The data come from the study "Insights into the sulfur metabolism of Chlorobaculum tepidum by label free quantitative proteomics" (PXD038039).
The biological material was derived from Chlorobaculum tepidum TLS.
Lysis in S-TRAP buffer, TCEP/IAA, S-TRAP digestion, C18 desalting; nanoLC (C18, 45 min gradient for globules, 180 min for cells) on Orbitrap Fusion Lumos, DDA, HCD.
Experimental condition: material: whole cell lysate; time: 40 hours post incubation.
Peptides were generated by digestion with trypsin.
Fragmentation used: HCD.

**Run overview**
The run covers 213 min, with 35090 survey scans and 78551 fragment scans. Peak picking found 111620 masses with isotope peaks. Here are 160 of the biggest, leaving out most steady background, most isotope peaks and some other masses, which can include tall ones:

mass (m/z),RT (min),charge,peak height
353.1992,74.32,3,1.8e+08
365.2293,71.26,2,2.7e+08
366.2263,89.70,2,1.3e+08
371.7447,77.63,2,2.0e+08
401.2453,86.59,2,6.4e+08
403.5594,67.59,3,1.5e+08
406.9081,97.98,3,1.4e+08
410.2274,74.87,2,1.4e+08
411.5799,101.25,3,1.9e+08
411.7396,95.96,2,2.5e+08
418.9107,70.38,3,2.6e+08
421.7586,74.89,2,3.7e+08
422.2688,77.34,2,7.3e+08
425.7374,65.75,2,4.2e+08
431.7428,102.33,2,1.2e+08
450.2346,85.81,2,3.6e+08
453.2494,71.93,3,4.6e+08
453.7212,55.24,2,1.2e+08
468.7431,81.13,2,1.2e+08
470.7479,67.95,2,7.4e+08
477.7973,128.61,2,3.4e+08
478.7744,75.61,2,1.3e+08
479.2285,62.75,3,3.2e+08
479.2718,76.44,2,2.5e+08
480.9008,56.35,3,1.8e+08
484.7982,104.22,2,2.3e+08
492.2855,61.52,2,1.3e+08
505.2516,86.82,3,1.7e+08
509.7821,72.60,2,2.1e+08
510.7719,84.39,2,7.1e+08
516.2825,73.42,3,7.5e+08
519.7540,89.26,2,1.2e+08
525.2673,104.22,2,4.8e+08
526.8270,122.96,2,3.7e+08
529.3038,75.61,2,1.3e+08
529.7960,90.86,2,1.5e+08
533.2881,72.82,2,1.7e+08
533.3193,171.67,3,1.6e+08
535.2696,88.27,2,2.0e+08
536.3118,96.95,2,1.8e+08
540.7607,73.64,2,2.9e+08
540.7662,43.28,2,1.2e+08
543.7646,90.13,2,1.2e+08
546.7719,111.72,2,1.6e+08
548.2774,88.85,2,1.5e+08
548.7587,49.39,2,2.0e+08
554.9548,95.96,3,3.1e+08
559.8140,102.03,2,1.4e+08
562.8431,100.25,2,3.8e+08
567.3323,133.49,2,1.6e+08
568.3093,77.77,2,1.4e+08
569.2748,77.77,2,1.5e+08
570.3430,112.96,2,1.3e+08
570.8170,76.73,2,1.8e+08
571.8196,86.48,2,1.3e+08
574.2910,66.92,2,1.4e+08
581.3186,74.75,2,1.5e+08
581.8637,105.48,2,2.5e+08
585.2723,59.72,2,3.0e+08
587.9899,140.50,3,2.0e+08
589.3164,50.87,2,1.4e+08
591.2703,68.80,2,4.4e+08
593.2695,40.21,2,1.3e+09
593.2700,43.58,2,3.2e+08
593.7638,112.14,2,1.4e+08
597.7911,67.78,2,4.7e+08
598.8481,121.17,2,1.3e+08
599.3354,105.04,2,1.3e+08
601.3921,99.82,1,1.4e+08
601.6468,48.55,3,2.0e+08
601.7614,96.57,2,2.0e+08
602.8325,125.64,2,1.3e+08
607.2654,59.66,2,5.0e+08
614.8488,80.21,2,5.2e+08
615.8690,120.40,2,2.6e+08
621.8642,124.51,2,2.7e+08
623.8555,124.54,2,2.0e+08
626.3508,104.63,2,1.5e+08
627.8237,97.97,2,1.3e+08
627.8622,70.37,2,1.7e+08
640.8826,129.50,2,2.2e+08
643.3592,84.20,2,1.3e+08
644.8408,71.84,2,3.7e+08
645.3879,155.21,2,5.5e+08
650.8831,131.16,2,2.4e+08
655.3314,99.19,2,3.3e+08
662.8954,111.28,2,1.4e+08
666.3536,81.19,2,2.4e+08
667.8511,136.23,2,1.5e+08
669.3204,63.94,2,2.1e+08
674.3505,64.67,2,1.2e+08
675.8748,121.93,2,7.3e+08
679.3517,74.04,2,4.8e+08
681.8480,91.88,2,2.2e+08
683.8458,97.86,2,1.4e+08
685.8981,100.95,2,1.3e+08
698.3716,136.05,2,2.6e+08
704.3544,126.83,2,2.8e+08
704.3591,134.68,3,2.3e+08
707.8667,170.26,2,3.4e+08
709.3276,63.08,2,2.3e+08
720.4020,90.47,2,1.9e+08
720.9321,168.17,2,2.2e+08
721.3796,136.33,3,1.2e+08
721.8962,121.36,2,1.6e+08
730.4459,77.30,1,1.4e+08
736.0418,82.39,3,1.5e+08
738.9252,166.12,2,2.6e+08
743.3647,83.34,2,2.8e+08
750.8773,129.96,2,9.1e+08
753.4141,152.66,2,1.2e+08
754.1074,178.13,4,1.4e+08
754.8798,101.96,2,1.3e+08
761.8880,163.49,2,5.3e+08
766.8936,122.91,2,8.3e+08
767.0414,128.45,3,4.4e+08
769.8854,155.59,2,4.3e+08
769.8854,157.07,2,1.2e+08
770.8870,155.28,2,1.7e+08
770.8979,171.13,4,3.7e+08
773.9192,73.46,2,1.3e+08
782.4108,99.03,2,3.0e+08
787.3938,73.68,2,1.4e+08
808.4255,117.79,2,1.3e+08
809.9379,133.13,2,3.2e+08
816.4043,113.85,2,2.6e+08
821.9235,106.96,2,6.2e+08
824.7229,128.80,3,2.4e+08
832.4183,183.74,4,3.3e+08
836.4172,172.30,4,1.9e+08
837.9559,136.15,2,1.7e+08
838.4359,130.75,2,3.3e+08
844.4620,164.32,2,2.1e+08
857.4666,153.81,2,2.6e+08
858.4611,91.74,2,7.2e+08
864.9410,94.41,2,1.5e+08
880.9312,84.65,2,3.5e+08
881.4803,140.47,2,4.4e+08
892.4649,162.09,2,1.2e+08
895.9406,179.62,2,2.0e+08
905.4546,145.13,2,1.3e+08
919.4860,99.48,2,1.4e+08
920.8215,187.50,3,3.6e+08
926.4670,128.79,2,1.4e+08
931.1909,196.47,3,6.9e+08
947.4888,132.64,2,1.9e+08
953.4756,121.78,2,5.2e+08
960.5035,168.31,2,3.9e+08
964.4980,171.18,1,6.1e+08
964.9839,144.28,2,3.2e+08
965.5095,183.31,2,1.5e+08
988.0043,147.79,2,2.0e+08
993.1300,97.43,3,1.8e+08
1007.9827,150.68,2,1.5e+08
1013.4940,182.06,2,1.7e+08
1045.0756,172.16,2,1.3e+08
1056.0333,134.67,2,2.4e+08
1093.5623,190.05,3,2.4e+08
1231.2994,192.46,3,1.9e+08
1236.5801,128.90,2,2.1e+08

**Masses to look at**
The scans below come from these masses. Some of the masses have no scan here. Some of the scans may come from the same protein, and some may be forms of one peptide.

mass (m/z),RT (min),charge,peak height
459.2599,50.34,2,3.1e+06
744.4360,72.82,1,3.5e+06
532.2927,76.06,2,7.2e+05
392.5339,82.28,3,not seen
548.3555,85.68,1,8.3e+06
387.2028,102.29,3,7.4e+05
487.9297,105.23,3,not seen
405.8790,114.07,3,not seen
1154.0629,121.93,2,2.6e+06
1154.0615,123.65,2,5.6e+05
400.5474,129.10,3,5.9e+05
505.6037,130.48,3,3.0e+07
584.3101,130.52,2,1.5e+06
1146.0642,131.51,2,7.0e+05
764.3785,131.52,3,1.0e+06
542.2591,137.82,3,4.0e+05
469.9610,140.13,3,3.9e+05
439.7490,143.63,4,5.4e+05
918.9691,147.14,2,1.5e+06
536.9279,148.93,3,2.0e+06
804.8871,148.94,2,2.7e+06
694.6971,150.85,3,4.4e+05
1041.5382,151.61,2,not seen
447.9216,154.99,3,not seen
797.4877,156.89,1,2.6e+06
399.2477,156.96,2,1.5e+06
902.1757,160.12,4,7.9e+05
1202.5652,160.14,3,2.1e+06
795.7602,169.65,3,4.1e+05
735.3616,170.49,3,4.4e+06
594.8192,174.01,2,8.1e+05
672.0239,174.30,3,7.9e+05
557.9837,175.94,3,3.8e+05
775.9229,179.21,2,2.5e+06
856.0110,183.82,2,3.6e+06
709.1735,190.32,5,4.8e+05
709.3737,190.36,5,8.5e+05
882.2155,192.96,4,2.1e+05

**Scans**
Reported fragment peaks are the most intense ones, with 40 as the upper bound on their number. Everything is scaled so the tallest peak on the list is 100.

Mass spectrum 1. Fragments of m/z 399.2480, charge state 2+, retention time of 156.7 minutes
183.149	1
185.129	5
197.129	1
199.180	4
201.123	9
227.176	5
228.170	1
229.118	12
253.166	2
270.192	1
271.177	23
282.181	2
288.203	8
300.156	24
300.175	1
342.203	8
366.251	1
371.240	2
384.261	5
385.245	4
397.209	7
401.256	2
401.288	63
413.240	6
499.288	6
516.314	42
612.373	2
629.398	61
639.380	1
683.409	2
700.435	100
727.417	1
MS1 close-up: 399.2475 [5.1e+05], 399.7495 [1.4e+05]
Ions assigned: [(199.180, "int(IL-CO)"), (201.123, "int(EV-CO)"), (227.176, "int(IL)"), (229.118, "int(EV)"), (270.192, "y2-H2O+"), (271.177, "y2-NH3+"), (288.203, "y2+"), (342.203, "int(EVI)"), (384.261, "y3-NH3+"), (397.209, "b4+"), (401.288, "y3+"), (612.373, "y5-NH3+"), (629.398, "y5+")]
Suggested sequence: APEVILR
Estimated confidence: 0.90
Competing matches: PAEVILR 0.10
Protein: DNA-directed RNA polymerase subunit beta' (rpoC, Q8KG14)

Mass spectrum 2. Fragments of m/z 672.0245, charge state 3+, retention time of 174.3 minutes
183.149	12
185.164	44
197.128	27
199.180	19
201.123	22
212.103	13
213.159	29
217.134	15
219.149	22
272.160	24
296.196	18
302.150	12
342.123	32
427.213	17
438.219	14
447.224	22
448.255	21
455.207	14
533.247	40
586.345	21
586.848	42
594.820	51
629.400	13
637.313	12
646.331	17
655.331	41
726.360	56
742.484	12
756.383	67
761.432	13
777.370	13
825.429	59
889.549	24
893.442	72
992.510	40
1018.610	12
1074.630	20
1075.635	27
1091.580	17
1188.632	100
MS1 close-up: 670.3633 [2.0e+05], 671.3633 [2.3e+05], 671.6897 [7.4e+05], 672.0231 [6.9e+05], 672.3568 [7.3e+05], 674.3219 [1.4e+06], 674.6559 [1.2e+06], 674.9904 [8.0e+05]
Ions assigned: [(197.128, "int(VP)"), (201.123, "int(IS)"), (272.160, "int(SLA)"), (296.196, "int(VPV)"), (342.123, "b3+"), (427.213, "a4+"), (438.219, "y6-H2O++"), (447.224, "y6++"), (455.207, "b4+"), (594.820, "y9++"), (637.313, "b6-H2O+"), (726.360, "b7+"), (756.383, "y5+"), (761.432, "b8-CH4SO+"), (825.429, "b8+"), (893.442, "y6+"), (992.510, "y7+"), (1091.580, "y8+"), (1188.632, "y9+")]
Suggested sequence: M(ox)GHISLAVPVVHTWFFR as its M+1 isotope
Estimated confidence: 0.98
Protein: DNA-directed RNA polymerase subunit beta' (rpoC, Q8KG14)

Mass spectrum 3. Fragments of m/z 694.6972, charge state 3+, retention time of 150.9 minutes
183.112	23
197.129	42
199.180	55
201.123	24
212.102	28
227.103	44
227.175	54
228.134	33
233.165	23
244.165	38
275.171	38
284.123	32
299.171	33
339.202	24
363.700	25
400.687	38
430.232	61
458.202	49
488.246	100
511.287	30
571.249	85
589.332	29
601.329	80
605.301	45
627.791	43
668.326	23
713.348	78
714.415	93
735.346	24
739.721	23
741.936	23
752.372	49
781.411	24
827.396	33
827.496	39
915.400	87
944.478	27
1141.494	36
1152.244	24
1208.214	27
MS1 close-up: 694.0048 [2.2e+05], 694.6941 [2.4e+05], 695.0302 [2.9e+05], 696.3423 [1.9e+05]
Ions assigned: [(199.180, "a2+"), (227.175, "b2+"), (430.232, "y4+"), (713.348, "y7+"), (781.411, "b6+"), (827.396, "y8+"), (944.478, "b7+")]
Suggested sequence: IIYYEVYVVINPGEPGEK
Estimated confidence: 0.90
Protein: DNA-directed RNA polymerase subunit beta' (rpoC, Q8KG14)
Probably mixed in: DRYHLDDPELLLLPTDR (3+, m/z 694.36): y4+ 488.246, y5+ 601.329, y6+ 714.415, y7+ 827.496, b7+ 915.400, b9+ 1141.494

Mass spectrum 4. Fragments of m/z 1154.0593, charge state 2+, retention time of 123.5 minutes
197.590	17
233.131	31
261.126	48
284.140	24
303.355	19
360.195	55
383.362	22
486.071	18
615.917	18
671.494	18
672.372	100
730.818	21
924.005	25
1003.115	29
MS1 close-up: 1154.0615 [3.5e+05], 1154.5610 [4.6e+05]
Ions assigned: [(233.131, "a2+"), (261.126, "b2+"), (284.140, "int(PW)"), (360.195, "b3+"), (672.372, "y5+")]
Suggested sequence: M(ox)LVQSIGSNESVTGTDPWIEK
Estimated confidence: 0.60
Protein: Cyclopropane-fatty-acyl-phospholipid synthase (cfa1, Q4W549), if the peptide is right

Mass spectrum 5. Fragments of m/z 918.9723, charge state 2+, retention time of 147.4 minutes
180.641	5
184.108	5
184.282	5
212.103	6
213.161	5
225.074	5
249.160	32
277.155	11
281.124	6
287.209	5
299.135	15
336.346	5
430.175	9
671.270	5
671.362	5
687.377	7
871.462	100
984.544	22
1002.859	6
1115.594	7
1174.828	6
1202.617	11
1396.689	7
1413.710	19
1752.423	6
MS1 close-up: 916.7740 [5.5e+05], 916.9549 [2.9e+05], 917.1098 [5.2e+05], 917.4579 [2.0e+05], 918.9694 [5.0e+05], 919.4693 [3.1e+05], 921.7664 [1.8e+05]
Ions assigned: [(184.108, "int(PN-CO)"), (212.103, "int(PN)"), (249.160, "a2+"), (277.155, "b2+"), (281.124, "int(PNS-H2O)"), (299.135, "int(PNS)"), (430.175, "int(PNSM)"), (687.377, "y6+"), (871.462, "y8+"), (984.544, "y9+"), (1115.594, "y10+"), (1202.617, "y11+"), (1396.689, "y13-NH3+"), (1413.710, "y13+")]
Suggested sequence: YIFPNSMLPSPSQISR
Estimated confidence: 0.90
Protein: Cyclopropane-fatty-acyl-phospholipid synthase (cfa1, Q4W549)

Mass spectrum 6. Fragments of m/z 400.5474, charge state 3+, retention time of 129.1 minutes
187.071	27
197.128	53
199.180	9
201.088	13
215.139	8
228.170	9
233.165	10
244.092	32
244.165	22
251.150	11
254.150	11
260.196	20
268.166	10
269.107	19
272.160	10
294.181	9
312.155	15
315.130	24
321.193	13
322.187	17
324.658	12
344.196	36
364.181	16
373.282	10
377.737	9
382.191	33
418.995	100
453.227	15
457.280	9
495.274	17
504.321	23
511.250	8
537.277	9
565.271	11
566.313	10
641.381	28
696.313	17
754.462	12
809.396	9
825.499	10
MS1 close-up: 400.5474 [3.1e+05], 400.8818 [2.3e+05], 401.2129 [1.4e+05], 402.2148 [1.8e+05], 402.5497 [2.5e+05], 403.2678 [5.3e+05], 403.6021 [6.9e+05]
Ions assigned: [(260.196, "y2+"), (321.193, "y5++"), (373.282, "y3+"), (377.737, "y6++"), (504.321, "y4+"), (641.381, "y5+"), (696.313, "b7+"), (754.462, "y6+"), (825.499, "y7+")]
Suggested sequence: MGGEAIHMLLK
Estimated confidence: 0.99
Protein: DNA-directed RNA polymerase subunit beta' (rpoC, Q8KG14)

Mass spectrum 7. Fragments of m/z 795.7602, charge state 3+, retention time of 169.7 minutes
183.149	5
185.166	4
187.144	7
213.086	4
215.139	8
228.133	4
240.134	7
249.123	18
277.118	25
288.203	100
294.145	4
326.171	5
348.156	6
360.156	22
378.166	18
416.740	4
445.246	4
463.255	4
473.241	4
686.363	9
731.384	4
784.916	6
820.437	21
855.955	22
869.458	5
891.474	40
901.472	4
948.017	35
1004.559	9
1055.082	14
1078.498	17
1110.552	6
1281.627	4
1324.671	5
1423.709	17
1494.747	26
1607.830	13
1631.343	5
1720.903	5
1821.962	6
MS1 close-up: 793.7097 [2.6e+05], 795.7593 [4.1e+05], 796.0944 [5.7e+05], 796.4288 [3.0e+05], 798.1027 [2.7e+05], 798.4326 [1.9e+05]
Ions assigned: [(187.144, "int(TL-CO)"), (215.139, "int(TL)"), (228.133, "int(NI)"), (249.123, "a2+"), (277.118, "b2+"), (288.203, "y2+"), (360.156, "b3-H2O+"), (378.166, "b3+"), (473.241, "b4-H2O+"), (686.363, "y5+"), (784.916, "y13++"), (820.437, "y14++"), (855.955, "y15++"), (891.474, "y16++"), (948.017, "y17++"), (1004.559, "y18++"), (1055.082, "y19++"), (1110.552, "y9-NH3+"), (1324.671, "y11-NH3+")]
Suggested sequence: FETLLAAANITINGNRPWDIR
Estimated confidence: 0.90
Protein: Cyclopropane-fatty-acyl-phospholipid synthase (cfa1, Q4W549)

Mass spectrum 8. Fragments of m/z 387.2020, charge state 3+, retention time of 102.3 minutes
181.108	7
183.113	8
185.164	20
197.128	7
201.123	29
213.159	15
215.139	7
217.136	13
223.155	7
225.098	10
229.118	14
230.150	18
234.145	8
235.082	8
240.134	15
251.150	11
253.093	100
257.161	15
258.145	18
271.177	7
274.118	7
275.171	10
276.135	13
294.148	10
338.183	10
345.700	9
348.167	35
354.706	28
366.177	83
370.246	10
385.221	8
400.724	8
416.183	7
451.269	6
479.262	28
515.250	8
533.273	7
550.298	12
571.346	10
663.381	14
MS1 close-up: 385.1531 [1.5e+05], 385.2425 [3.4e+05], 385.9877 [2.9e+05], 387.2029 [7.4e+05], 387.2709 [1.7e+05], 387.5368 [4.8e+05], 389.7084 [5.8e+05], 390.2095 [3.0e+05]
Ions assigned: [(217.136, "a2+"), (257.161, "y2-H2O+"), (258.145, "y2-NH3+"), (275.171, "y2+"), (385.221, "y3-H2O+"), (400.724, "y6++"), (533.273, "y4-NH3+"), (550.298, "y4+"), (663.381, "y5+")]
Suggested sequence: MLDHLFQQK
Estimated confidence: 0.90
Protein: Cyclopropane-fatty-acyl-phospholipid synthase (cfa1, Q4W549)

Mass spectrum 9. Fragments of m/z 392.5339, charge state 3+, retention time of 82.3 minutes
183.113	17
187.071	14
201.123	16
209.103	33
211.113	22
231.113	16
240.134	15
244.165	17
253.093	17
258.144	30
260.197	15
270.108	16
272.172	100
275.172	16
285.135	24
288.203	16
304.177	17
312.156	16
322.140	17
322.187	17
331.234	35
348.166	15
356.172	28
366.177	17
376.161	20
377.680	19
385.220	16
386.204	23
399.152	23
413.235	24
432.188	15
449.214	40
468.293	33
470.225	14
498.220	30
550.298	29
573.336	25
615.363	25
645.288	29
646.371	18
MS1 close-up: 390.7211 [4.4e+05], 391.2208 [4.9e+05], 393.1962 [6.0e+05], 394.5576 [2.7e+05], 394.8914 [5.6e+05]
Ions assigned: [(258.144, "y2-NH3+"), (275.172, "y2+"), (312.156, "b3-CH4SO+"), (376.161, "b3+"), (385.220, "y3-H2O+"), (386.204, "y3-NH3+"), (449.214, "b4-CH4SO+"), (550.298, "y4+")]
Suggested sequence: M(ox)LDHLFQQK
Estimated confidence: 0.90
Protein: Cyclopropane-fatty-acyl-phospholipid synthase (cfa1, Q4W549)

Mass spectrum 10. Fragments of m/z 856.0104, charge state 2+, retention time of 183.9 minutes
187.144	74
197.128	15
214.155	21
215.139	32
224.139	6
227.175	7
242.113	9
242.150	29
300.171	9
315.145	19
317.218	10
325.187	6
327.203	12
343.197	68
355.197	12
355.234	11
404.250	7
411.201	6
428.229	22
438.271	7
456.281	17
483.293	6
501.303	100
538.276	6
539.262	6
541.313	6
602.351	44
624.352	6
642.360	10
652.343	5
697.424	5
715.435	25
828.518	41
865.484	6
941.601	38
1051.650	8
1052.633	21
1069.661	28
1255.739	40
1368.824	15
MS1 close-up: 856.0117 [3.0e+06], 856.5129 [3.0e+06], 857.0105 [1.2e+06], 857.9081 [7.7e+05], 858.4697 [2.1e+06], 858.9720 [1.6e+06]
Ions assigned: [(187.144, "a2+"), (197.128, "b2-H2O+"), (214.155, "int(IQ-CO)"), (215.139, "b2+"), (227.175, "int(IL)"), (242.113, "int(PSG)"), (242.150, "int(IQ)"), (300.171, "int(LW)"), (315.145, "int(WQ)"), (317.218, "y3+"), (325.187, "b3-H2O+"), (343.197, "b3+"), (355.197, "int(PSGI)"), (355.234, "int(IQL)"), (404.250, "y4+"), (428.229, "int(QLW)"), (438.271, "b4-H2O+"), (456.281, "b4+"), (483.293, "y5-H2O+"), (501.303, "y5+"), (541.313, "int(IQLW)"), (602.351, "y6+"), (624.352, "b5-H2O+"), (642.360, "b5+"), (697.424, "y7-H2O+"), (715.435, "y7+"), (828.518, "y8+"), (865.484, "b7-H2O+"), (941.601, "y9+"), (1051.650, "y10-H2O+"), (1052.633, "y10-NH3+"), (1069.661, "y10+"), (1255.739, "y11+"), (1368.824, "y12+")]
Suggested sequence: TIQLWQILLTPSGIK
Estimated confidence: 0.99
Protein: Cyclopropane-fatty-acyl-phospholipid synthase (cfa1, Q4W549)

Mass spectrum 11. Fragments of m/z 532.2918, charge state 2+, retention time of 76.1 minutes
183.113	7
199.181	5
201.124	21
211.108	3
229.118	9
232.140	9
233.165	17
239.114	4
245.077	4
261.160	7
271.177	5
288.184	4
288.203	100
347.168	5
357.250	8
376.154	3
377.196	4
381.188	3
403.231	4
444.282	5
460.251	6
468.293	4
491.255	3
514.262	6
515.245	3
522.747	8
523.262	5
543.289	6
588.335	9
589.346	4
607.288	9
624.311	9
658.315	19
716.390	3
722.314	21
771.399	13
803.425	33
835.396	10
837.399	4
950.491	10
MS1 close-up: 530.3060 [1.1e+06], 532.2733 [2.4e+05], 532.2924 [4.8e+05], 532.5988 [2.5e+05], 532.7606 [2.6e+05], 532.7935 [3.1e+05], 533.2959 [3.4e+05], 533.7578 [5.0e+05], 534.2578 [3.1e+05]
Ions assigned: [(233.165, "a2+"), (261.160, "b2+"), (357.250, "y3+"), (444.282, "y4+"), (588.335, "y6+"), (716.390, "y7+"), (803.425, "y8+"), (950.491, "y9+")]
Suggested sequence: IFSQGSSPLK
Estimated confidence: 0.99
Protein: DNA-directed RNA polymerase subunit beta' (rpoC, Q8KG14)
Probably mixed in: EVIDM(ox)LDGR (2+, m/z 532.26): b2+ 229.118, y2+ 232.140, y3+ 347.168, y4+ 460.251, y5+ 607.288, y6+ 722.314, y7+ 835.396

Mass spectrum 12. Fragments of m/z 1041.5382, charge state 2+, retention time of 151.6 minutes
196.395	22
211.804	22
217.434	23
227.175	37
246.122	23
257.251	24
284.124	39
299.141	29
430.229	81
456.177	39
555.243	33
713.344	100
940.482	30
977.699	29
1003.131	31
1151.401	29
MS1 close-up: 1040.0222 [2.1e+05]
Same neutral mass as scan 3, at another charge. Recurring here: scan 3's b2+, y4+ and y7+.
Ions assigned: [(227.175, "b2+"), (284.124, "int(PGE)"), (430.229, "y4+"), (456.177, "int(YYE)"), (555.243, "int(YYEV)"), (713.344, "y7+"), (940.482, "y9+")]
Suggested sequence: IIYYEVYVVINPGEPGEK
Estimated confidence: 0.60
Protein: DNA-directed RNA polymerase subunit beta' (rpoC, Q8KG14), if the peptide is right

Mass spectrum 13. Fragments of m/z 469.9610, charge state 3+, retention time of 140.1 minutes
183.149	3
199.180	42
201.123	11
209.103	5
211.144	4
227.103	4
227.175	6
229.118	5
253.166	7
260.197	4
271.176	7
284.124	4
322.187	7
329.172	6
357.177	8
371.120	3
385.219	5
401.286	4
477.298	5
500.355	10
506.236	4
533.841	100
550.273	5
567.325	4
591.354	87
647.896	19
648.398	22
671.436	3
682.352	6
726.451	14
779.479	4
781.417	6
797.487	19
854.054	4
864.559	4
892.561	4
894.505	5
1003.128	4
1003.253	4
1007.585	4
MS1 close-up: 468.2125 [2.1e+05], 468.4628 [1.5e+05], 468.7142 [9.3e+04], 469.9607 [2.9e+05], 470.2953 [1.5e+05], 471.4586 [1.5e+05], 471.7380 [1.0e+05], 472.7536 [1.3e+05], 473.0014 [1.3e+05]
Ions assigned: [(199.180, "a2+"), (201.123, "int(ID-CO)"), (227.103, "int(PE)"), (227.175, "b2+"), (229.118, "int(ID)"), (271.176, "y2-NH3+"), (385.219, "int(DIR)"), (401.286, "y3+"), (477.298, "y8++"), (500.355, "y4+"), (533.841, "y9++"), (591.354, "y10++"), (647.896, "y11++"), (648.398, "y11++ 13C"), (726.451, "y6+"), (779.479, "b7+"), (797.487, "y7+"), (1007.585, "b9+")]
Suggested sequence: LIDIRAPEVILR
Estimated confidence: 0.99
Protein: DNA-directed RNA polymerase subunit beta' (rpoC, Q8KG14)

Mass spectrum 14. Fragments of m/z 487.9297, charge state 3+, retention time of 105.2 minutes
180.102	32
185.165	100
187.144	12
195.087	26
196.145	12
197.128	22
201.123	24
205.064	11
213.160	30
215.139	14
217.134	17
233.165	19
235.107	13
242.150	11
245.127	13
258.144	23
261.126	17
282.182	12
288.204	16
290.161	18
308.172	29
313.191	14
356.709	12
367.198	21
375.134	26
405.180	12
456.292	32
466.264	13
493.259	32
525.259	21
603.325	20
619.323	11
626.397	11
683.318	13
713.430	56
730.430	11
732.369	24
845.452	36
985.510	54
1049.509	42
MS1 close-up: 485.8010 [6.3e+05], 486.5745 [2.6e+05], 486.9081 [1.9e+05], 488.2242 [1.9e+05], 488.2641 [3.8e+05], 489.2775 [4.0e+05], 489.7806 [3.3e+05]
Ions assigned: [(185.165, "a2+"), (213.160, "b2+"), (258.144, "int(SIG)"), (282.182, "b3-H2O+"), (367.198, "y3+"), (405.180, "int(SIGM(ox))"), (466.264, "y4+"), (493.259, "y9-CH4SO++"), (525.259, "y9++"), (603.325, "y5+"), (732.369, "y6+"), (845.452, "y7+"), (985.510, "y9-CH4SO+"), (1049.509, "y9+")]
Suggested sequence: IVSIGM(ox)IEHVGYK
Estimated confidence: 0.99
Protein: Cyclopropane-fatty-acyl-phospholipid synthase (cfa1, Q4W549)

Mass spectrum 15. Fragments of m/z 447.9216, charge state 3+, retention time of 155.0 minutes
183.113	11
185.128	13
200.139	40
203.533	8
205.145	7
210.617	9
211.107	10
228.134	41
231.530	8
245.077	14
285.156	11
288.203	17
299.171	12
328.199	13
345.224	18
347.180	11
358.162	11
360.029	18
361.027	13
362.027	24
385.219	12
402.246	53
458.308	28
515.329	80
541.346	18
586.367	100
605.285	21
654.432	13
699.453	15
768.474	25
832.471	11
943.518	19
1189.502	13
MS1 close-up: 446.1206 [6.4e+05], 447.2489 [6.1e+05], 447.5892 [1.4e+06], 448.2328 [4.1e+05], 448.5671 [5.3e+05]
Ions assigned: [(185.128, "int(IA)"), (200.139, "int(LN-CO)"), (228.134, "int(LN)"), (245.077, "int(DE)"), (285.156, "b3+"), (288.203, "y2+"), (299.171, "int(ALN)"), (358.162, "int(LDE)"), (385.219, "y3-NH3+"), (402.246, "y3+"), (515.329, "y4+"), (586.367, "y5+"), (699.453, "y6+"), (943.518, "y8+")]
Suggested sequence: GLNLDEIALNLR as its M+1 isotope
Estimated confidence: 0.99
Protein: DNA-directed RNA polymerase subunit beta' (rpoC, Q8KG14)

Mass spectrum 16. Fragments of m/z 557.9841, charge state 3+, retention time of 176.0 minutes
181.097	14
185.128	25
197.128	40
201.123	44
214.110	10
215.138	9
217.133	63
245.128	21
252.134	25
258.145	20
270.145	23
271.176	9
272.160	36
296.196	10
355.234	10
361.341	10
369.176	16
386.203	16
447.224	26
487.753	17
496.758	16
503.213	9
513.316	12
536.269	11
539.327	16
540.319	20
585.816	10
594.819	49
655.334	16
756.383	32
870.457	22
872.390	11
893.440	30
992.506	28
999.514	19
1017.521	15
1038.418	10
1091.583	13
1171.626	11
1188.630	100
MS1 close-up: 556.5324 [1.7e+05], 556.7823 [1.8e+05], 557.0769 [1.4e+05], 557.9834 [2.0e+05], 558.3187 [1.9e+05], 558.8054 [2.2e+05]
Ions assigned: [(185.128, "int(LA)"), (197.128, "int(VP)"), (201.123, "b2+"), (272.160, "int(SLA)"), (296.196, "b3-H2O+"), (447.224, "y6++"), (487.753, "y7-H2O++"), (496.758, "y7++"), (585.816, "y9-H2O++"), (594.819, "y9++"), (655.334, "y4+"), (756.383, "y5+"), (893.440, "y6+"), (992.506, "y7+"), (1091.583, "y8+"), (1188.630, "y9+")]
Suggested sequence: ISLAVPVVHTWFFR
Estimated confidence: 0.99
Protein: DNA-directed RNA polymerase subunit beta' (rpoC, Q8KG14)

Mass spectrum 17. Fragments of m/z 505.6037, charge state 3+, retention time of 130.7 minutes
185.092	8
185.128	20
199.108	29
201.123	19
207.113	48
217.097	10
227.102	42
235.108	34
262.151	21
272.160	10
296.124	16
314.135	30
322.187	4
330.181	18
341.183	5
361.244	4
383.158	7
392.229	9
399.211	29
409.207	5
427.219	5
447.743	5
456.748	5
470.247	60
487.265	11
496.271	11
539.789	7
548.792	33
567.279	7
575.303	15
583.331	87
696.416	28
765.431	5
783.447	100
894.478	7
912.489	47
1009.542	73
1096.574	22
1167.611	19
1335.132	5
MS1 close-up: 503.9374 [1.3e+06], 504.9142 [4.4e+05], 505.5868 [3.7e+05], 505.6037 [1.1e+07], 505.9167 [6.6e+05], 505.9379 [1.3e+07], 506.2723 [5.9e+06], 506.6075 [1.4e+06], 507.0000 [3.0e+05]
Ions assigned: [(185.092, "int(SP)"), (185.128, "int(IA)"), (199.108, "int(PE-CO)"), (201.123, "int(SI)"), (207.113, "a2+"), (217.097, "b2-H2O+"), (227.102, "int(PE)"), (235.108, "b2+"), (262.151, "y2+"), (272.160, "int(SIA)"), (296.124, "int(SPE-H2O)"), (314.135, "int(SPE)"), (322.187, "int(LAH)"), (330.181, "b3-H2O+"), (392.229, "y7++"), (399.211, "y3+"), (427.219, "int(PESI)"), (447.743, "y8-H2O++"), (456.748, "y8++"), (470.247, "y4+"), (496.271, "y9-H2O++"), (539.789, "y10-H2O++"), (548.792, "y10++"), (575.303, "y11-H2O++"), (583.331, "y5+"), (696.416, "y6+"), (765.431, "y7-H2O+"), (783.447, "y7+"), (894.478, "y8-H2O+"), (912.489, "y8+"), (1009.542, "y9+"), (1096.574, "y10+"), (1167.611, "y11+")]
Suggested sequence: FSIASPESILAHSR
Estimated confidence: 0.99
Protein: DNA-directed RNA polymerase subunit beta' (rpoC, Q8KG14)

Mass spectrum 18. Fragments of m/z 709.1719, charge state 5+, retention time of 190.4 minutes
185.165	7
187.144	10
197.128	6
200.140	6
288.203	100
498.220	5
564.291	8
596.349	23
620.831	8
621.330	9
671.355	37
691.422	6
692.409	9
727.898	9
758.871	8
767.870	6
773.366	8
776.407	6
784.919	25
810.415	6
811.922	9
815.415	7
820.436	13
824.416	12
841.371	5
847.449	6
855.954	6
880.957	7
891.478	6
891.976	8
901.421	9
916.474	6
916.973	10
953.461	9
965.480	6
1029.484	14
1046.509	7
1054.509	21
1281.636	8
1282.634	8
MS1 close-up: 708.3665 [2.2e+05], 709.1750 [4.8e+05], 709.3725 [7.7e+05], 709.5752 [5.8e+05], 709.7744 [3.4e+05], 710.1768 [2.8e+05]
Compared with scan 7, this peptide measures about 1156.56 Da heavier. Recurring here: scan 7's y2+, y13++, y14++, y15++ and y16++.
Ions assigned: [(197.128, "b2-CH4SO+"), (288.203, "y2+"), (564.291, "y9++"), (620.831, "y10++"), (621.330, "y10++ 13C"), (671.355, "y11++"), (727.898, "y12++"), (758.871, "b12-H2O++"), (767.870, "b12++"), (773.366, "b6+"), (776.407, "y13-NH3++"), (784.919, "y13++"), (811.922, "y14-NH3++"), (815.415, "b13-H2O++"), (820.436, "y14++"), (824.416, "b13++"), (847.449, "y15-NH3++"), (855.954, "y15++"), (880.957, "b14++"), (891.478, "y16++"), (891.976, "y16++ 13C"), (901.421, "b7+"), (916.474, "b15++"), (916.973, "b15++ 13C"), (965.480, "b8-CH4SO+"), (1029.484, "b8+")]
Suggested sequence: M(ox)LDHLFQQKFETLLAAANITINGNRPWDIR
Estimated confidence: 0.90
Protein: Cyclopropane-fatty-acyl-phospholipid synthase (cfa1, Q4W549)

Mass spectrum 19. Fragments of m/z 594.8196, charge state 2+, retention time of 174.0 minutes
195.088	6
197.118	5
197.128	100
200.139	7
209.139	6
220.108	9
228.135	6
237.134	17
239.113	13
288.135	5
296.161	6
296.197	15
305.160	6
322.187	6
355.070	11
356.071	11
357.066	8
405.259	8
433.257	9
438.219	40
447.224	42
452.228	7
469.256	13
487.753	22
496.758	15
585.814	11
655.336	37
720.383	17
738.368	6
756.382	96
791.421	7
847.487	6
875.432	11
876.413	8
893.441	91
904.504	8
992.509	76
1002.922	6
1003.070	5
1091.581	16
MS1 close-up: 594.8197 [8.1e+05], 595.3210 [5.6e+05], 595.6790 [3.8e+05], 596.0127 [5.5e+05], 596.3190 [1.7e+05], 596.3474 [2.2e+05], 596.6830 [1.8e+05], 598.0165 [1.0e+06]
Relative to scan 16, the neutral mass is about 483.31 Da lighter. Shared peaks include scan 16's y4+, y5+, y6+, y6++, y7+, y7++ and y8+.
Ions assigned: [(197.128, "b2+"), (209.139, "int(VH-CO)"), (237.134, "int(VH)"), (239.113, "int(HT)"), (288.135, "int(TW)"), (296.197, "b3+"), (305.160, "y2-NH3+"), (322.187, "y2+"), (405.259, "a4+"), (433.257, "b4+"), (438.219, "y6-H2O++"), (447.224, "y6++"), (452.228, "y3-NH3+"), (469.256, "y3+"), (487.753, "y7-H2O++"), (496.758, "y7++"), (585.814, "p-H2O++"), (655.336, "y4+"), (720.383, "b6+"), (738.368, "y5-H2O+"), (756.382, "y5+"), (875.432, "y6-H2O+"), (876.413, "y6-NH3+"), (893.441, "y6+"), (992.509, "y7+"), (1091.581, "y8+")]
Suggested sequence: PVVHTWFFR
Estimated confidence: 0.99
Protein: DNA-directed RNA polymerase subunit beta' (rpoC, Q8KG14)

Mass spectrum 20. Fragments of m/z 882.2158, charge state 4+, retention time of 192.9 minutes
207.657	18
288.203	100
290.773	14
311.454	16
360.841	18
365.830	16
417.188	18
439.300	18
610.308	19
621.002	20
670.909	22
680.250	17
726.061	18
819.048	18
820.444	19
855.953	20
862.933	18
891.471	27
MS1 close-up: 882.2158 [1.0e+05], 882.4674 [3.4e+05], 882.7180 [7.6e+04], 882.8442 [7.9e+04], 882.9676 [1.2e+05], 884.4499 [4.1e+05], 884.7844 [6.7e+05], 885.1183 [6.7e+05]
Relative to scan 18, the neutral mass is about 15.99 Da lighter. Shared peaks include scan 18's y2+, y14++, y15++ and y16++.
Ions assigned: [(288.203, "y2+"), (610.308, "b5+"), (820.444, "y14++"), (855.953, "y15++"), (891.471, "y16++")]
Suggested sequence: MLDHLFQQKFETLLAAANITINGNRPWDIR
Estimated confidence: 0.60
Protein: Cyclopropane-fatty-acyl-phospholipid synthase (cfa1, Q4W549), if the peptide is right

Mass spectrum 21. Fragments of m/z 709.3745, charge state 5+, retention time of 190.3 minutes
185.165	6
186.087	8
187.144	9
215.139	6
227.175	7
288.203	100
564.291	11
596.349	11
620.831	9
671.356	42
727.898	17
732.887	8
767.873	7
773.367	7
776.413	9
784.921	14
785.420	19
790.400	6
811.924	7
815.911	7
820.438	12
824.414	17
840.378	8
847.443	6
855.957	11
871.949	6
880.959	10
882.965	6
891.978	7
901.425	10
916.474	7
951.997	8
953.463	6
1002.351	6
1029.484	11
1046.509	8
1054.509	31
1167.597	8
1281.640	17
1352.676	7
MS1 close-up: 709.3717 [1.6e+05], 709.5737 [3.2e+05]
Ions assigned: [(186.087, "int(AN)"), (187.144, "int(TL-CO)"), (215.139, "int(TL)"), (227.175, "int(LL)"), (288.203, "y2+"), (564.291, "y9++"), (620.831, "y10++"), (671.356, "y11++"), (727.898, "y12++"), (767.873, "b12++"), (773.367, "b6+"), (776.413, "y13-NH3++"), (784.921, "y13++"), (785.420, "y13++ 13C"), (811.924, "y14-NH3++"), (820.438, "y14++"), (824.414, "b13++"), (847.443, "y15-NH3++"), (855.957, "y15++"), (871.949, "b14-H2O++"), (880.959, "b14++"), (882.965, "y16-NH3++"), (901.425, "b7+"), (916.474, "b15++"), (951.997, "b16++"), (1029.484, "b8+")]
Suggested sequence: M(ox)LDHLFQQKFETLLAAANITINGNRPWDIR as its M+1 isotope
Estimated confidence: 0.90
Protein: Cyclopropane-fatty-acyl-phospholipid synthase (cfa1, Q4W549)

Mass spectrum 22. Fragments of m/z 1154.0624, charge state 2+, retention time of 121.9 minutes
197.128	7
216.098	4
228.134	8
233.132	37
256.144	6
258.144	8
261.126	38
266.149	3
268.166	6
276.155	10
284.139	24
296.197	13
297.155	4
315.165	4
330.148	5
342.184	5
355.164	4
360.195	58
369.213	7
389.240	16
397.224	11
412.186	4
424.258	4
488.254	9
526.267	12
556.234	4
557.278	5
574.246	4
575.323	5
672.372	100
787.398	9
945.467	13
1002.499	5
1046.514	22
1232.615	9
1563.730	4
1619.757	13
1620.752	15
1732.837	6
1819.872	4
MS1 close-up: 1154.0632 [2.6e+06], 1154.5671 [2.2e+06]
Ions assigned: [(197.128, "b2-CH4SO+"), (216.098, "int(QS)"), (228.134, "int(VQ)"), (233.132, "a2+"), (256.144, "int(PW-CO)"), (258.144, "y2-H2O+"), (261.126, "b2+"), (276.155, "y2+"), (284.139, "int(PW)"), (296.197, "b3-CH4SO+"), (297.155, "int(VQS-H2O)"), (315.165, "int(VQS)"), (342.184, "b3-H2O+"), (360.195, "b3+"), (389.240, "y3+"), (397.224, "int(PWI)"), (424.258, "b4-CH4SO+"), (488.254, "b4+"), (526.267, "int(PWIE)"), (557.278, "b5-H2O+"), (575.323, "y4+"), (672.372, "y5+"), (787.398, "y6+"), (945.467, "y8+"), (1046.514, "y9+"), (1232.615, "y11+"), (1619.757, "y15+"), (1620.752, "y15+ 13C"), (1819.872, "y17+")]
Suggested sequence: M(ox)LVQSIGSNESVTGTDPWIEK
Estimated confidence: 0.99
Protein: Cyclopropane-fatty-acyl-phospholipid synthase (cfa1, Q4W549)

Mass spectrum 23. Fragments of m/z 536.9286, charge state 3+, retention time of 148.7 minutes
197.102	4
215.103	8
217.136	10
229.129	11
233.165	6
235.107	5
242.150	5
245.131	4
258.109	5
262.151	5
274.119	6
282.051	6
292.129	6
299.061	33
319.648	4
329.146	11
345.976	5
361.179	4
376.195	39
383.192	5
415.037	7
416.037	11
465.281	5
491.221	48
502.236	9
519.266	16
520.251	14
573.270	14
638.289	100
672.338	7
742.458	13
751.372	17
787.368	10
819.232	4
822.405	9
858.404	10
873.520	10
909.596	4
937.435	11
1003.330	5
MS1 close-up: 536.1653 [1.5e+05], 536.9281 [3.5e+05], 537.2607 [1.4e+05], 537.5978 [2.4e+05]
Ions assigned: [(215.103, "int(VD)"), (217.136, "a2+"), (242.150, "int(LQ)"), (245.131, "b2+"), (258.109, "int(QE)"), (262.151, "y2+"), (319.648, "y5++"), (329.146, "int(QEA)"), (376.195, "y3+"), (491.221, "y4+"), (502.236, "b4+"), (573.270, "b5+"), (638.289, "y5+"), (672.338, "b6+"), (751.372, "y6+"), (787.368, "b7+"), (822.405, "y7+"), (858.404, "b8+"), (937.435, "y8+")]
Suggested sequence: MLQEAVDALFDNSR
Estimated confidence: 0.99
Protein: DNA-directed RNA polymerase subunit beta' (rpoC, Q8KG14)

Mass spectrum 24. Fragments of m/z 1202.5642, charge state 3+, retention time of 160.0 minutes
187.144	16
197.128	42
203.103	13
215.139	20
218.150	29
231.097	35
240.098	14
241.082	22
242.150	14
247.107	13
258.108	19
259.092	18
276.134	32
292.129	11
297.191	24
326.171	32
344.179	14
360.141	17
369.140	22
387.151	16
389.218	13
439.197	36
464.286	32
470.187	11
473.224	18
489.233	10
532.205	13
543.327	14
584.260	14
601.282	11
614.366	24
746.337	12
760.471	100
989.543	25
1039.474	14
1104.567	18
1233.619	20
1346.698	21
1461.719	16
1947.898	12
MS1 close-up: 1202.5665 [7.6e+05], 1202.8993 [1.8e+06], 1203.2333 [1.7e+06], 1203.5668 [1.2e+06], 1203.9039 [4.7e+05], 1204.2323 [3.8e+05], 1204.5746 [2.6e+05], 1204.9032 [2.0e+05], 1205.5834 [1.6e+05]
Ions assigned: [(187.144, "a2+"), (197.128, "b2-H2O+"), (203.103, "int(TE-CO)"), (215.139, "b2+"), (218.150, "y2+"), (231.097, "int(TE)"), (240.098, "int(EQ-H2O)"), (241.082, "int(EE-H2O)"), (242.150, "int(QI)"), (258.108, "int(EQ)"), (259.092, "int(EE)"), (276.134, "int(FQ)"), (292.129, "int(QY)"), (297.191, "int(PAK)"), (326.171, "b3-H2O+"), (344.179, "b3+"), (360.141, "int(TEE)"), (369.140, "int(EEQ-H2O)"), (387.151, "int(EEQ)"), (389.218, "int(FQI)"), (439.197, "int(QYF)"), (464.286, "y4+"), (473.224, "b4+"), (543.327, "int(PAKFV)"), (584.260, "b5-NH3+"), (601.282, "b5+"), (614.366, "int(PAKFVA)"), (746.337, "b6-H2O+"), (760.471, "y7+"), (989.543, "y9+"), (1039.474, "b8+"), (1104.567, "y10+"), (1233.619, "y11+"), (1346.698, "y12+"), (1461.719, "y13+"), (1947.898, "y17+")]
Suggested sequence: LTEEQYFQIITEYEDNQDLEDNDPAKFVAK
Estimated confidence: 0.90
Protein: DNA-directed RNA polymerase subunit beta' (rpoC, Q8KG14)

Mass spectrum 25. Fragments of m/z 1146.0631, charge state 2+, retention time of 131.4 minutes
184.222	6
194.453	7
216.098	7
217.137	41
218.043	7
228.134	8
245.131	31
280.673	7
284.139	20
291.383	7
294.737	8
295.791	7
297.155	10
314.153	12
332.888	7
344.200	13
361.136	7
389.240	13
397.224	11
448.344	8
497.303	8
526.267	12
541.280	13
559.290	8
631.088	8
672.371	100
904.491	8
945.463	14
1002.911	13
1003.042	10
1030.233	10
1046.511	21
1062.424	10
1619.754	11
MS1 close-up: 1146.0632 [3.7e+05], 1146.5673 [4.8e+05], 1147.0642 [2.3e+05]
Relative to scan 22, this peptide measures about 16.00 Da lighter. Shared peaks include that scan's y3+, y8+ and y9+. Shifted by that mass: that scan's b2+ to 245.131, b3+ to 344.200.
Ions assigned: [(216.098, "int(QS)"), (217.137, "a2+"), (228.134, "int(VQ)"), (245.131, "b2+"), (284.139, "int(PW)"), (344.200, "b3+"), (389.240, "y3+"), (397.224, "int(PWI)"), (526.267, "int(PWIE)"), (541.280, "b5-H2O+"), (559.290, "b5+"), (672.371, "b6+"), (945.463, "y8+"), (1046.511, "y9+"), (1619.754, "b16+")]
Suggested sequence: MLVQSIGSNESVTGTDPWIEK
Estimated confidence: 0.90
Protein: Cyclopropane-fatty-acyl-phospholipid synthase (cfa1, Q4W549)

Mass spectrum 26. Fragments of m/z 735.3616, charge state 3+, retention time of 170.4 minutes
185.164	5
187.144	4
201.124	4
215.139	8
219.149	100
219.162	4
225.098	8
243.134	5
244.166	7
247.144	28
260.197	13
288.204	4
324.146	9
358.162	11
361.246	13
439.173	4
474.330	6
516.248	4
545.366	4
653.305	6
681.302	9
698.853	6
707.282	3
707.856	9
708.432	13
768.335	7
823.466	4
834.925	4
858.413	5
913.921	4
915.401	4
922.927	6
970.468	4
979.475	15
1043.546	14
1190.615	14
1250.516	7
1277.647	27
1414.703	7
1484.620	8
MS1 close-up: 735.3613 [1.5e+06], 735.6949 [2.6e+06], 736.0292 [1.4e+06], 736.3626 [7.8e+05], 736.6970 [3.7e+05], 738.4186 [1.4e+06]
Ions assigned: [(187.144, "int(LT-CO)"), (215.139, "int(LT)"), (219.149, "a2+"), (225.098, "int(HS)"), (243.134, "int(LE)"), (247.144, "b2+"), (260.197, "y2+"), (324.146, "int(WH)"), (358.162, "int(LED)"), (361.246, "y3+"), (439.173, "int(DWH)"), (474.330, "y4+"), (545.366, "y5+"), (698.853, "y12-H2O++"), (707.856, "y12++"), (708.432, "y6+"), (823.466, "y7+"), (858.413, "y14++"), (913.921, "y15-H2O++"), (922.927, "y15++"), (970.468, "y16-H2O++"), (979.475, "y16++"), (1043.546, "y9+"), (1190.615, "y10+"), (1277.647, "y11+"), (1414.703, "y12+")]
Suggested sequence: FVLEDWHSFGYDYALTLK
Estimated confidence: 0.99
Protein: Cyclopropane-fatty-acyl-phospholipid synthase (cfa1, Q4W549)

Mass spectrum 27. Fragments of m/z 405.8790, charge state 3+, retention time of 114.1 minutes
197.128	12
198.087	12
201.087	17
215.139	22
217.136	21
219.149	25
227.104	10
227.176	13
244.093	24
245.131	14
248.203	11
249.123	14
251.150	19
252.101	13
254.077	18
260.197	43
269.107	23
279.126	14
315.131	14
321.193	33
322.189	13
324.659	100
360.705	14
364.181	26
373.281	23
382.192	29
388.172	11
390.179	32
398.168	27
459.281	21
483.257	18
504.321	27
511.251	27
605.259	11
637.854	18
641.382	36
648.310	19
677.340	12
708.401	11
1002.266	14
Compared with scan 6, this peptide measures about 15.99 Da heavier. The peaks in common include scan 6's y2+, y3+, y4+, y5+ and y5++.
Ions assigned: [(198.087, "b3-CH4SO+"), (260.197, "y2+"), (321.193, "y5++"), (373.281, "y3+"), (398.168, "b5-CH4SO+"), (504.321, "y4+"), (511.251, "b6-CH4SO+"), (641.382, "y5+"), (648.310, "b7-CH4SO+")]
Suggested sequence: M(ox)GGEAIHMLLK
Estimated confidence: 0.90
Protein: DNA-directed RNA polymerase subunit beta' (rpoC, Q8KG14)

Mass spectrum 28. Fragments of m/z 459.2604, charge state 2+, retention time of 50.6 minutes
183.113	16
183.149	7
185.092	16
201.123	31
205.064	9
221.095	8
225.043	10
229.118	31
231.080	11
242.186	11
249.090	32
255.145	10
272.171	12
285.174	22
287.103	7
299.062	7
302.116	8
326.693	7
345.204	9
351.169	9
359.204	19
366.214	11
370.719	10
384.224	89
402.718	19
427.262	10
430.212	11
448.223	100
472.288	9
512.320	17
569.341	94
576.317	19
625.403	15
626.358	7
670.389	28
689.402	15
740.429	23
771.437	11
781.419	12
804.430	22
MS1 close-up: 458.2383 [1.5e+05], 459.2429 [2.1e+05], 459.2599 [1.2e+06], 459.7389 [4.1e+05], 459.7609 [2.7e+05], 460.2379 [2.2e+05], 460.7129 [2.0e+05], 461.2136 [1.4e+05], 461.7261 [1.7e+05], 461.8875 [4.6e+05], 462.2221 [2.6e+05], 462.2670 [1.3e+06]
Ions assigned: [(201.123, "a2+"), (229.118, "b2+"), (302.116, "int(PGM(ox))"), (345.204, "y6++"), (351.169, "y3+"), (370.719, "y7-CH4SO++"), (384.224, "y4-CH4SO+"), (402.718, "y7++"), (427.262, "p-CH4SO++"), (430.212, "y4-H2O+"), (448.223, "y4+"), (512.320, "y5-CH4SO+"), (576.317, "y5+"), (625.403, "y6-CH4SO+"), (689.402, "y6+"), (740.429, "y7-CH4SO+"), (804.430, "y7+")]
Suggested sequence: LDLKPGM(ox)K
Estimated confidence: 0.99
Protein: Cyclopropane-fatty-acyl-phospholipid synthase (cfa1, Q4W549)

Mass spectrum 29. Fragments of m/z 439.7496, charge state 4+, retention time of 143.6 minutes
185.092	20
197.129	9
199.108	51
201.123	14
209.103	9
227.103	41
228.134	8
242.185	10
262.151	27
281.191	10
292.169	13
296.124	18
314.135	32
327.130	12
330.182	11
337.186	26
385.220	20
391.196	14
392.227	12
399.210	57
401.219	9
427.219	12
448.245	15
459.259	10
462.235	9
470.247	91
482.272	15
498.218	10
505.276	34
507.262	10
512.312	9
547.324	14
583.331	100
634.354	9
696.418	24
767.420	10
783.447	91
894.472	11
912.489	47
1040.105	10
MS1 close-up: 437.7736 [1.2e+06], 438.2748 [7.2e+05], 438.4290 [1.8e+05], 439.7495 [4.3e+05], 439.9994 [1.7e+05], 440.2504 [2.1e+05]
Compared with scan 17, this peptide measures about 241.18 Da heavier. Recurring here: scan 17's y2+, y3+, y4+, y5+, y6+, y7+, y7++ and y8+.
Ions assigned: [(185.092, "int(SP)"), (199.108, "int(PE-CO)"), (201.123, "int(SI)"), (209.103, "int(AH)"), (227.103, "int(PE)"), (242.185, "b2+"), (262.151, "y2+"), (292.169, "y5++"), (296.124, "int(SPE-H2O)"), (314.135, "int(SPE)"), (337.186, "y9+++"), (392.227, "y7++"), (399.210, "y3+"), (427.219, "int(PESI)"), (459.259, "b4-NH3+"), (470.247, "y4+"), (505.276, "y9++"), (583.331, "y5+"), (696.418, "y6+"), (783.447, "y7+"), (894.472, "y8-H2O+"), (912.489, "y8+")]
Suggested sequence: IKFSIASPESILAHSR
Estimated confidence: 0.98
Protein: DNA-directed RNA polymerase subunit beta' (rpoC, Q8KG14)

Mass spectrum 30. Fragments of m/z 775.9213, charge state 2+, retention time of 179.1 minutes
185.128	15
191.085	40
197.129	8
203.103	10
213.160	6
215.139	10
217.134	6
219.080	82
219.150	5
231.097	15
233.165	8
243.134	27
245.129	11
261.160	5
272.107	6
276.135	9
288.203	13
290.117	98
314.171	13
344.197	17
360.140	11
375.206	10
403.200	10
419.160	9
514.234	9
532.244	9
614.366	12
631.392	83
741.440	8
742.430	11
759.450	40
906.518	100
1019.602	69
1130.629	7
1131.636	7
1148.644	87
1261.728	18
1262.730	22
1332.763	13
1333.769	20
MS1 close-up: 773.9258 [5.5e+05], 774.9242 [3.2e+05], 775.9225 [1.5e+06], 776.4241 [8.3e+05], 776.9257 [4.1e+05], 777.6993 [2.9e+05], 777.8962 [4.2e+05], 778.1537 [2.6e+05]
Ions assigned: [(185.128, "int(AI)"), (191.085, "a2+"), (213.160, "int(VI)"), (215.139, "int(IE-CO)"), (217.134, "int(PF-CO)"), (219.080, "b2+"), (233.165, "int(LF-CO)"), (243.134, "int(IE)"), (245.129, "int(PF)"), (261.160, "int(LF)"), (272.107, "b3-H2O+"), (276.135, "int(FQ)"), (288.203, "y2+"), (290.117, "b3+"), (314.171, "int(AIE)"), (344.197, "int(PFV)"), (375.206, "a4+"), (403.200, "b4+"), (514.234, "b5-H2O+"), (532.244, "b5+"), (614.366, "y5-NH3+"), (631.392, "y5+"), (742.430, "y6-NH3+"), (759.450, "y6+"), (906.518, "y7+"), (1019.602, "y8+"), (1130.629, "y9-H2O+"), (1131.636, "y9-H2O+ 13C"), (1148.644, "y9+"), (1261.728, "y10+"), (1262.730, "y10+ 13C"), (1332.763, "y11+"), (1333.769, "y11+ 13C")]
Suggested sequence: SMAIELFQPFVIR
Estimated confidence: 0.99
Protein: DNA-directed RNA polymerase subunit beta' (rpoC, Q8KG14)

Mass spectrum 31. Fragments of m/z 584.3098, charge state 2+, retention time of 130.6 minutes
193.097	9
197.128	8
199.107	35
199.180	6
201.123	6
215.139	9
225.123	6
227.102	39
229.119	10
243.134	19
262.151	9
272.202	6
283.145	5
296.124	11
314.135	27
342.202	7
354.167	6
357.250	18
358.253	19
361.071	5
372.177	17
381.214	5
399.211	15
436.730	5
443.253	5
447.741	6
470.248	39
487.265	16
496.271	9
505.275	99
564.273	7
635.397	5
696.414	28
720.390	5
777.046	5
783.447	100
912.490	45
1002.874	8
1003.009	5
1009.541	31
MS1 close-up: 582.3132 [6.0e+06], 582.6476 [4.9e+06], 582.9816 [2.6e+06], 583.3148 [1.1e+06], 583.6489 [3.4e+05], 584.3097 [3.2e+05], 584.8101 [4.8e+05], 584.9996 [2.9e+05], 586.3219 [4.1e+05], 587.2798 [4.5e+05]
Compared with scan 17, the neutral mass is about 347.18 Da lighter. Recurring here: that scan's y2+, y3+, y4+, y6+, y7+, y8+ and y9+.
Ions assigned: [(199.107, "int(PE-CO)"), (201.123, "int(SI)"), (227.102, "int(PE)"), (262.151, "y2+"), (296.124, "int(SPE-H2O)"), (314.135, "int(SPE)"), (399.211, "y3+"), (443.253, "int(ESIL)"), (447.741, "y8-H2O++"), (470.248, "y4+"), (496.271, "y9-H2O++"), (505.275, "y9++"), (696.414, "y6+"), (783.447, "y7+"), (912.490, "y8+"), (1009.541, "y9+")]
Suggested sequence: ASPESILAHSR
Estimated confidence: 0.99
Protein: DNA-directed RNA polymerase subunit beta' (rpoC, Q8KG14)

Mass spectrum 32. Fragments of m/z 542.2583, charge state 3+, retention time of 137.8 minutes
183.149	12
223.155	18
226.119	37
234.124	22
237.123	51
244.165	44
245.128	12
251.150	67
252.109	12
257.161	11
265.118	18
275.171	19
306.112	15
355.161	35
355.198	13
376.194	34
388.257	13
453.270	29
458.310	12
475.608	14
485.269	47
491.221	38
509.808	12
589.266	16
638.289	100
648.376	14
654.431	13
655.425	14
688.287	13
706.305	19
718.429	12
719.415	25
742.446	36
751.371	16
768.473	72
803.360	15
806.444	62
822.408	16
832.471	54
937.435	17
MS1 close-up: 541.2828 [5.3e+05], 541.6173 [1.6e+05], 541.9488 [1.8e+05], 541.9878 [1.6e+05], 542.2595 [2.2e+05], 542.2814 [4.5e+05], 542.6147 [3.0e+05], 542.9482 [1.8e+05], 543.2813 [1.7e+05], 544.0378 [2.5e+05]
Relative to scan 23, the neutral mass is about 15.99 Da heavier. Shared peaks include that scan's y3+, y4+, y5+, y6+, y7+ and y8+. Moved by the same mass: scan 23's b5+ to 589.266, b7+ to 803.360.
Ions assigned: [(245.128, "y2-NH3+"), (376.194, "y3+"), (491.221, "y4+"), (589.266, "b5+"), (638.289, "y5+"), (751.371, "y6+"), (803.360, "b7+"), (822.408, "y7+"), (937.435, "y8+")]
Suggested sequence: M(ox)LQEAVDALFDNSR
Estimated confidence: 0.99
Protein: DNA-directed RNA polymerase subunit beta' (rpoC, Q8KG14)
Probably mixed in: TYSPQEISAM(ox)ILQK (3+, m/z 542.28): b2+ 265.118, y2+ 275.171, y3+ 388.257, y5+ 648.376, b6+ 706.305, y6+ 719.415, y7+ 806.444

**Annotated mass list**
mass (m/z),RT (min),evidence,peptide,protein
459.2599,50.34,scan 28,LDLKPGM(ox)K,cfa1
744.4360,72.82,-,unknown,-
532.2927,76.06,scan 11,IFSQGSSPLK,rpoC
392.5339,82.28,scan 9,M(ox)LDHLFQQK,cfa1
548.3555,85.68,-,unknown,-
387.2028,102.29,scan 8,MLDHLFQQK,cfa1
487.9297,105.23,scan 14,IVSIGM(ox)IEHVGYK,cfa1
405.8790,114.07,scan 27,M(ox)GGEAIHMLLK,rpoC
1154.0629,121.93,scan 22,M(ox)LVQSIGSNESVTGTDPWIEK,cfa1
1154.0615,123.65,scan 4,M(ox)LVQSIGSNESVTGTDPWIEK (uncertain),"cfa1, if the peptide is right"
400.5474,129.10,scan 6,MGGEAIHMLLK,rpoC
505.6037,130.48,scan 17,FSIASPESILAHSR,rpoC
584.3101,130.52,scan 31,ASPESILAHSR,rpoC
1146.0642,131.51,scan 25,MLVQSIGSNESVTGTDPWIEK,cfa1
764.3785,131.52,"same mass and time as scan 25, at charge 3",MLVQSIGSNESVTGTDPWIEK,cfa1
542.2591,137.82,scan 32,M(ox)LQEAVDALFDNSR,rpoC
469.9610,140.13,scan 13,LIDIRAPEVILR,rpoC
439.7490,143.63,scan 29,IKFSIASPESILAHSR,rpoC
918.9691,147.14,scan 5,YIFPNSMLPSPSQISR,cfa1
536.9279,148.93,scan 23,MLQEAVDALFDNSR,rpoC
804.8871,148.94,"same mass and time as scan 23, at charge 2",MLQEAVDALFDNSR,rpoC
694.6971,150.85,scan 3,IIYYEVYVVINPGEPGEK,rpoC
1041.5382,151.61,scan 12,IIYYEVYVVINPGEPGEK (uncertain),"rpoC, if the peptide is right"
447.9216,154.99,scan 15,GLNLDEIALNLR as its M+1 isotope,rpoC
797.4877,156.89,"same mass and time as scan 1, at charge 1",APEVILR,rpoC
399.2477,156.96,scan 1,APEVILR,rpoC
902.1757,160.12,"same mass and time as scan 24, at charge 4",LTEEQYFQIITEYEDNQDLEDNDPAKFVAK,rpoC
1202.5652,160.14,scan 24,LTEEQYFQIITEYEDNQDLEDNDPAKFVAK,rpoC
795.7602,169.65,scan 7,FETLLAAANITINGNRPWDIR,cfa1
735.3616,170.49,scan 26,FVLEDWHSFGYDYALTLK,cfa1
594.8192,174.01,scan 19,PVVHTWFFR,rpoC
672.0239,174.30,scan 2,M(ox)GHISLAVPVVHTWFFR as its M+1 isotope,rpoC
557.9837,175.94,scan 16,ISLAVPVVHTWFFR,rpoC
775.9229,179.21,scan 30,SMAIELFQPFVIR,rpoC
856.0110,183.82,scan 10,TIQLWQILLTPSGIK,cfa1
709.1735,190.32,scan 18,M(ox)LDHLFQQKFETLLAAANITINGNRPWDIR,cfa1
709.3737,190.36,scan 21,M(ox)LDHLFQQKFETLLAAANITINGNRPWDIR as its M+1 isotope,cfa1
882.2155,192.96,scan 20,MLDHLFQQKFETLLAAANITINGNRPWDIR (uncertain),"cfa1, if the peptide is right"

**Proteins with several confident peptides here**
- Scans 1, 2, 3, 6, 11, 13, 15, 16, 17, 19, 23, 24, 27, 29, 30, 31 and 32: 15 peptides of DNA-directed RNA polymerase subunit beta' (rpoC, Q8KG14). These scans cover residues 2-11, 17-32, 99-115, 135-152, 161-213, 320-331, 336-349 and 410-422 of its 1490 residues. Scan 12 may belong here too.
- Scans 5, 7, 8, 9, 10, 14, 18, 21, 22, 25, 26 and 28: 9 peptides of Cyclopropane-fatty-acyl-phospholipid synthase (cfa1, Q4W549). These scans cover residues 1-30, 152-159, 221-233, 252-288, 294-311 and 351-365 of its 412 residues. Scans 4 and 20 may belong here too.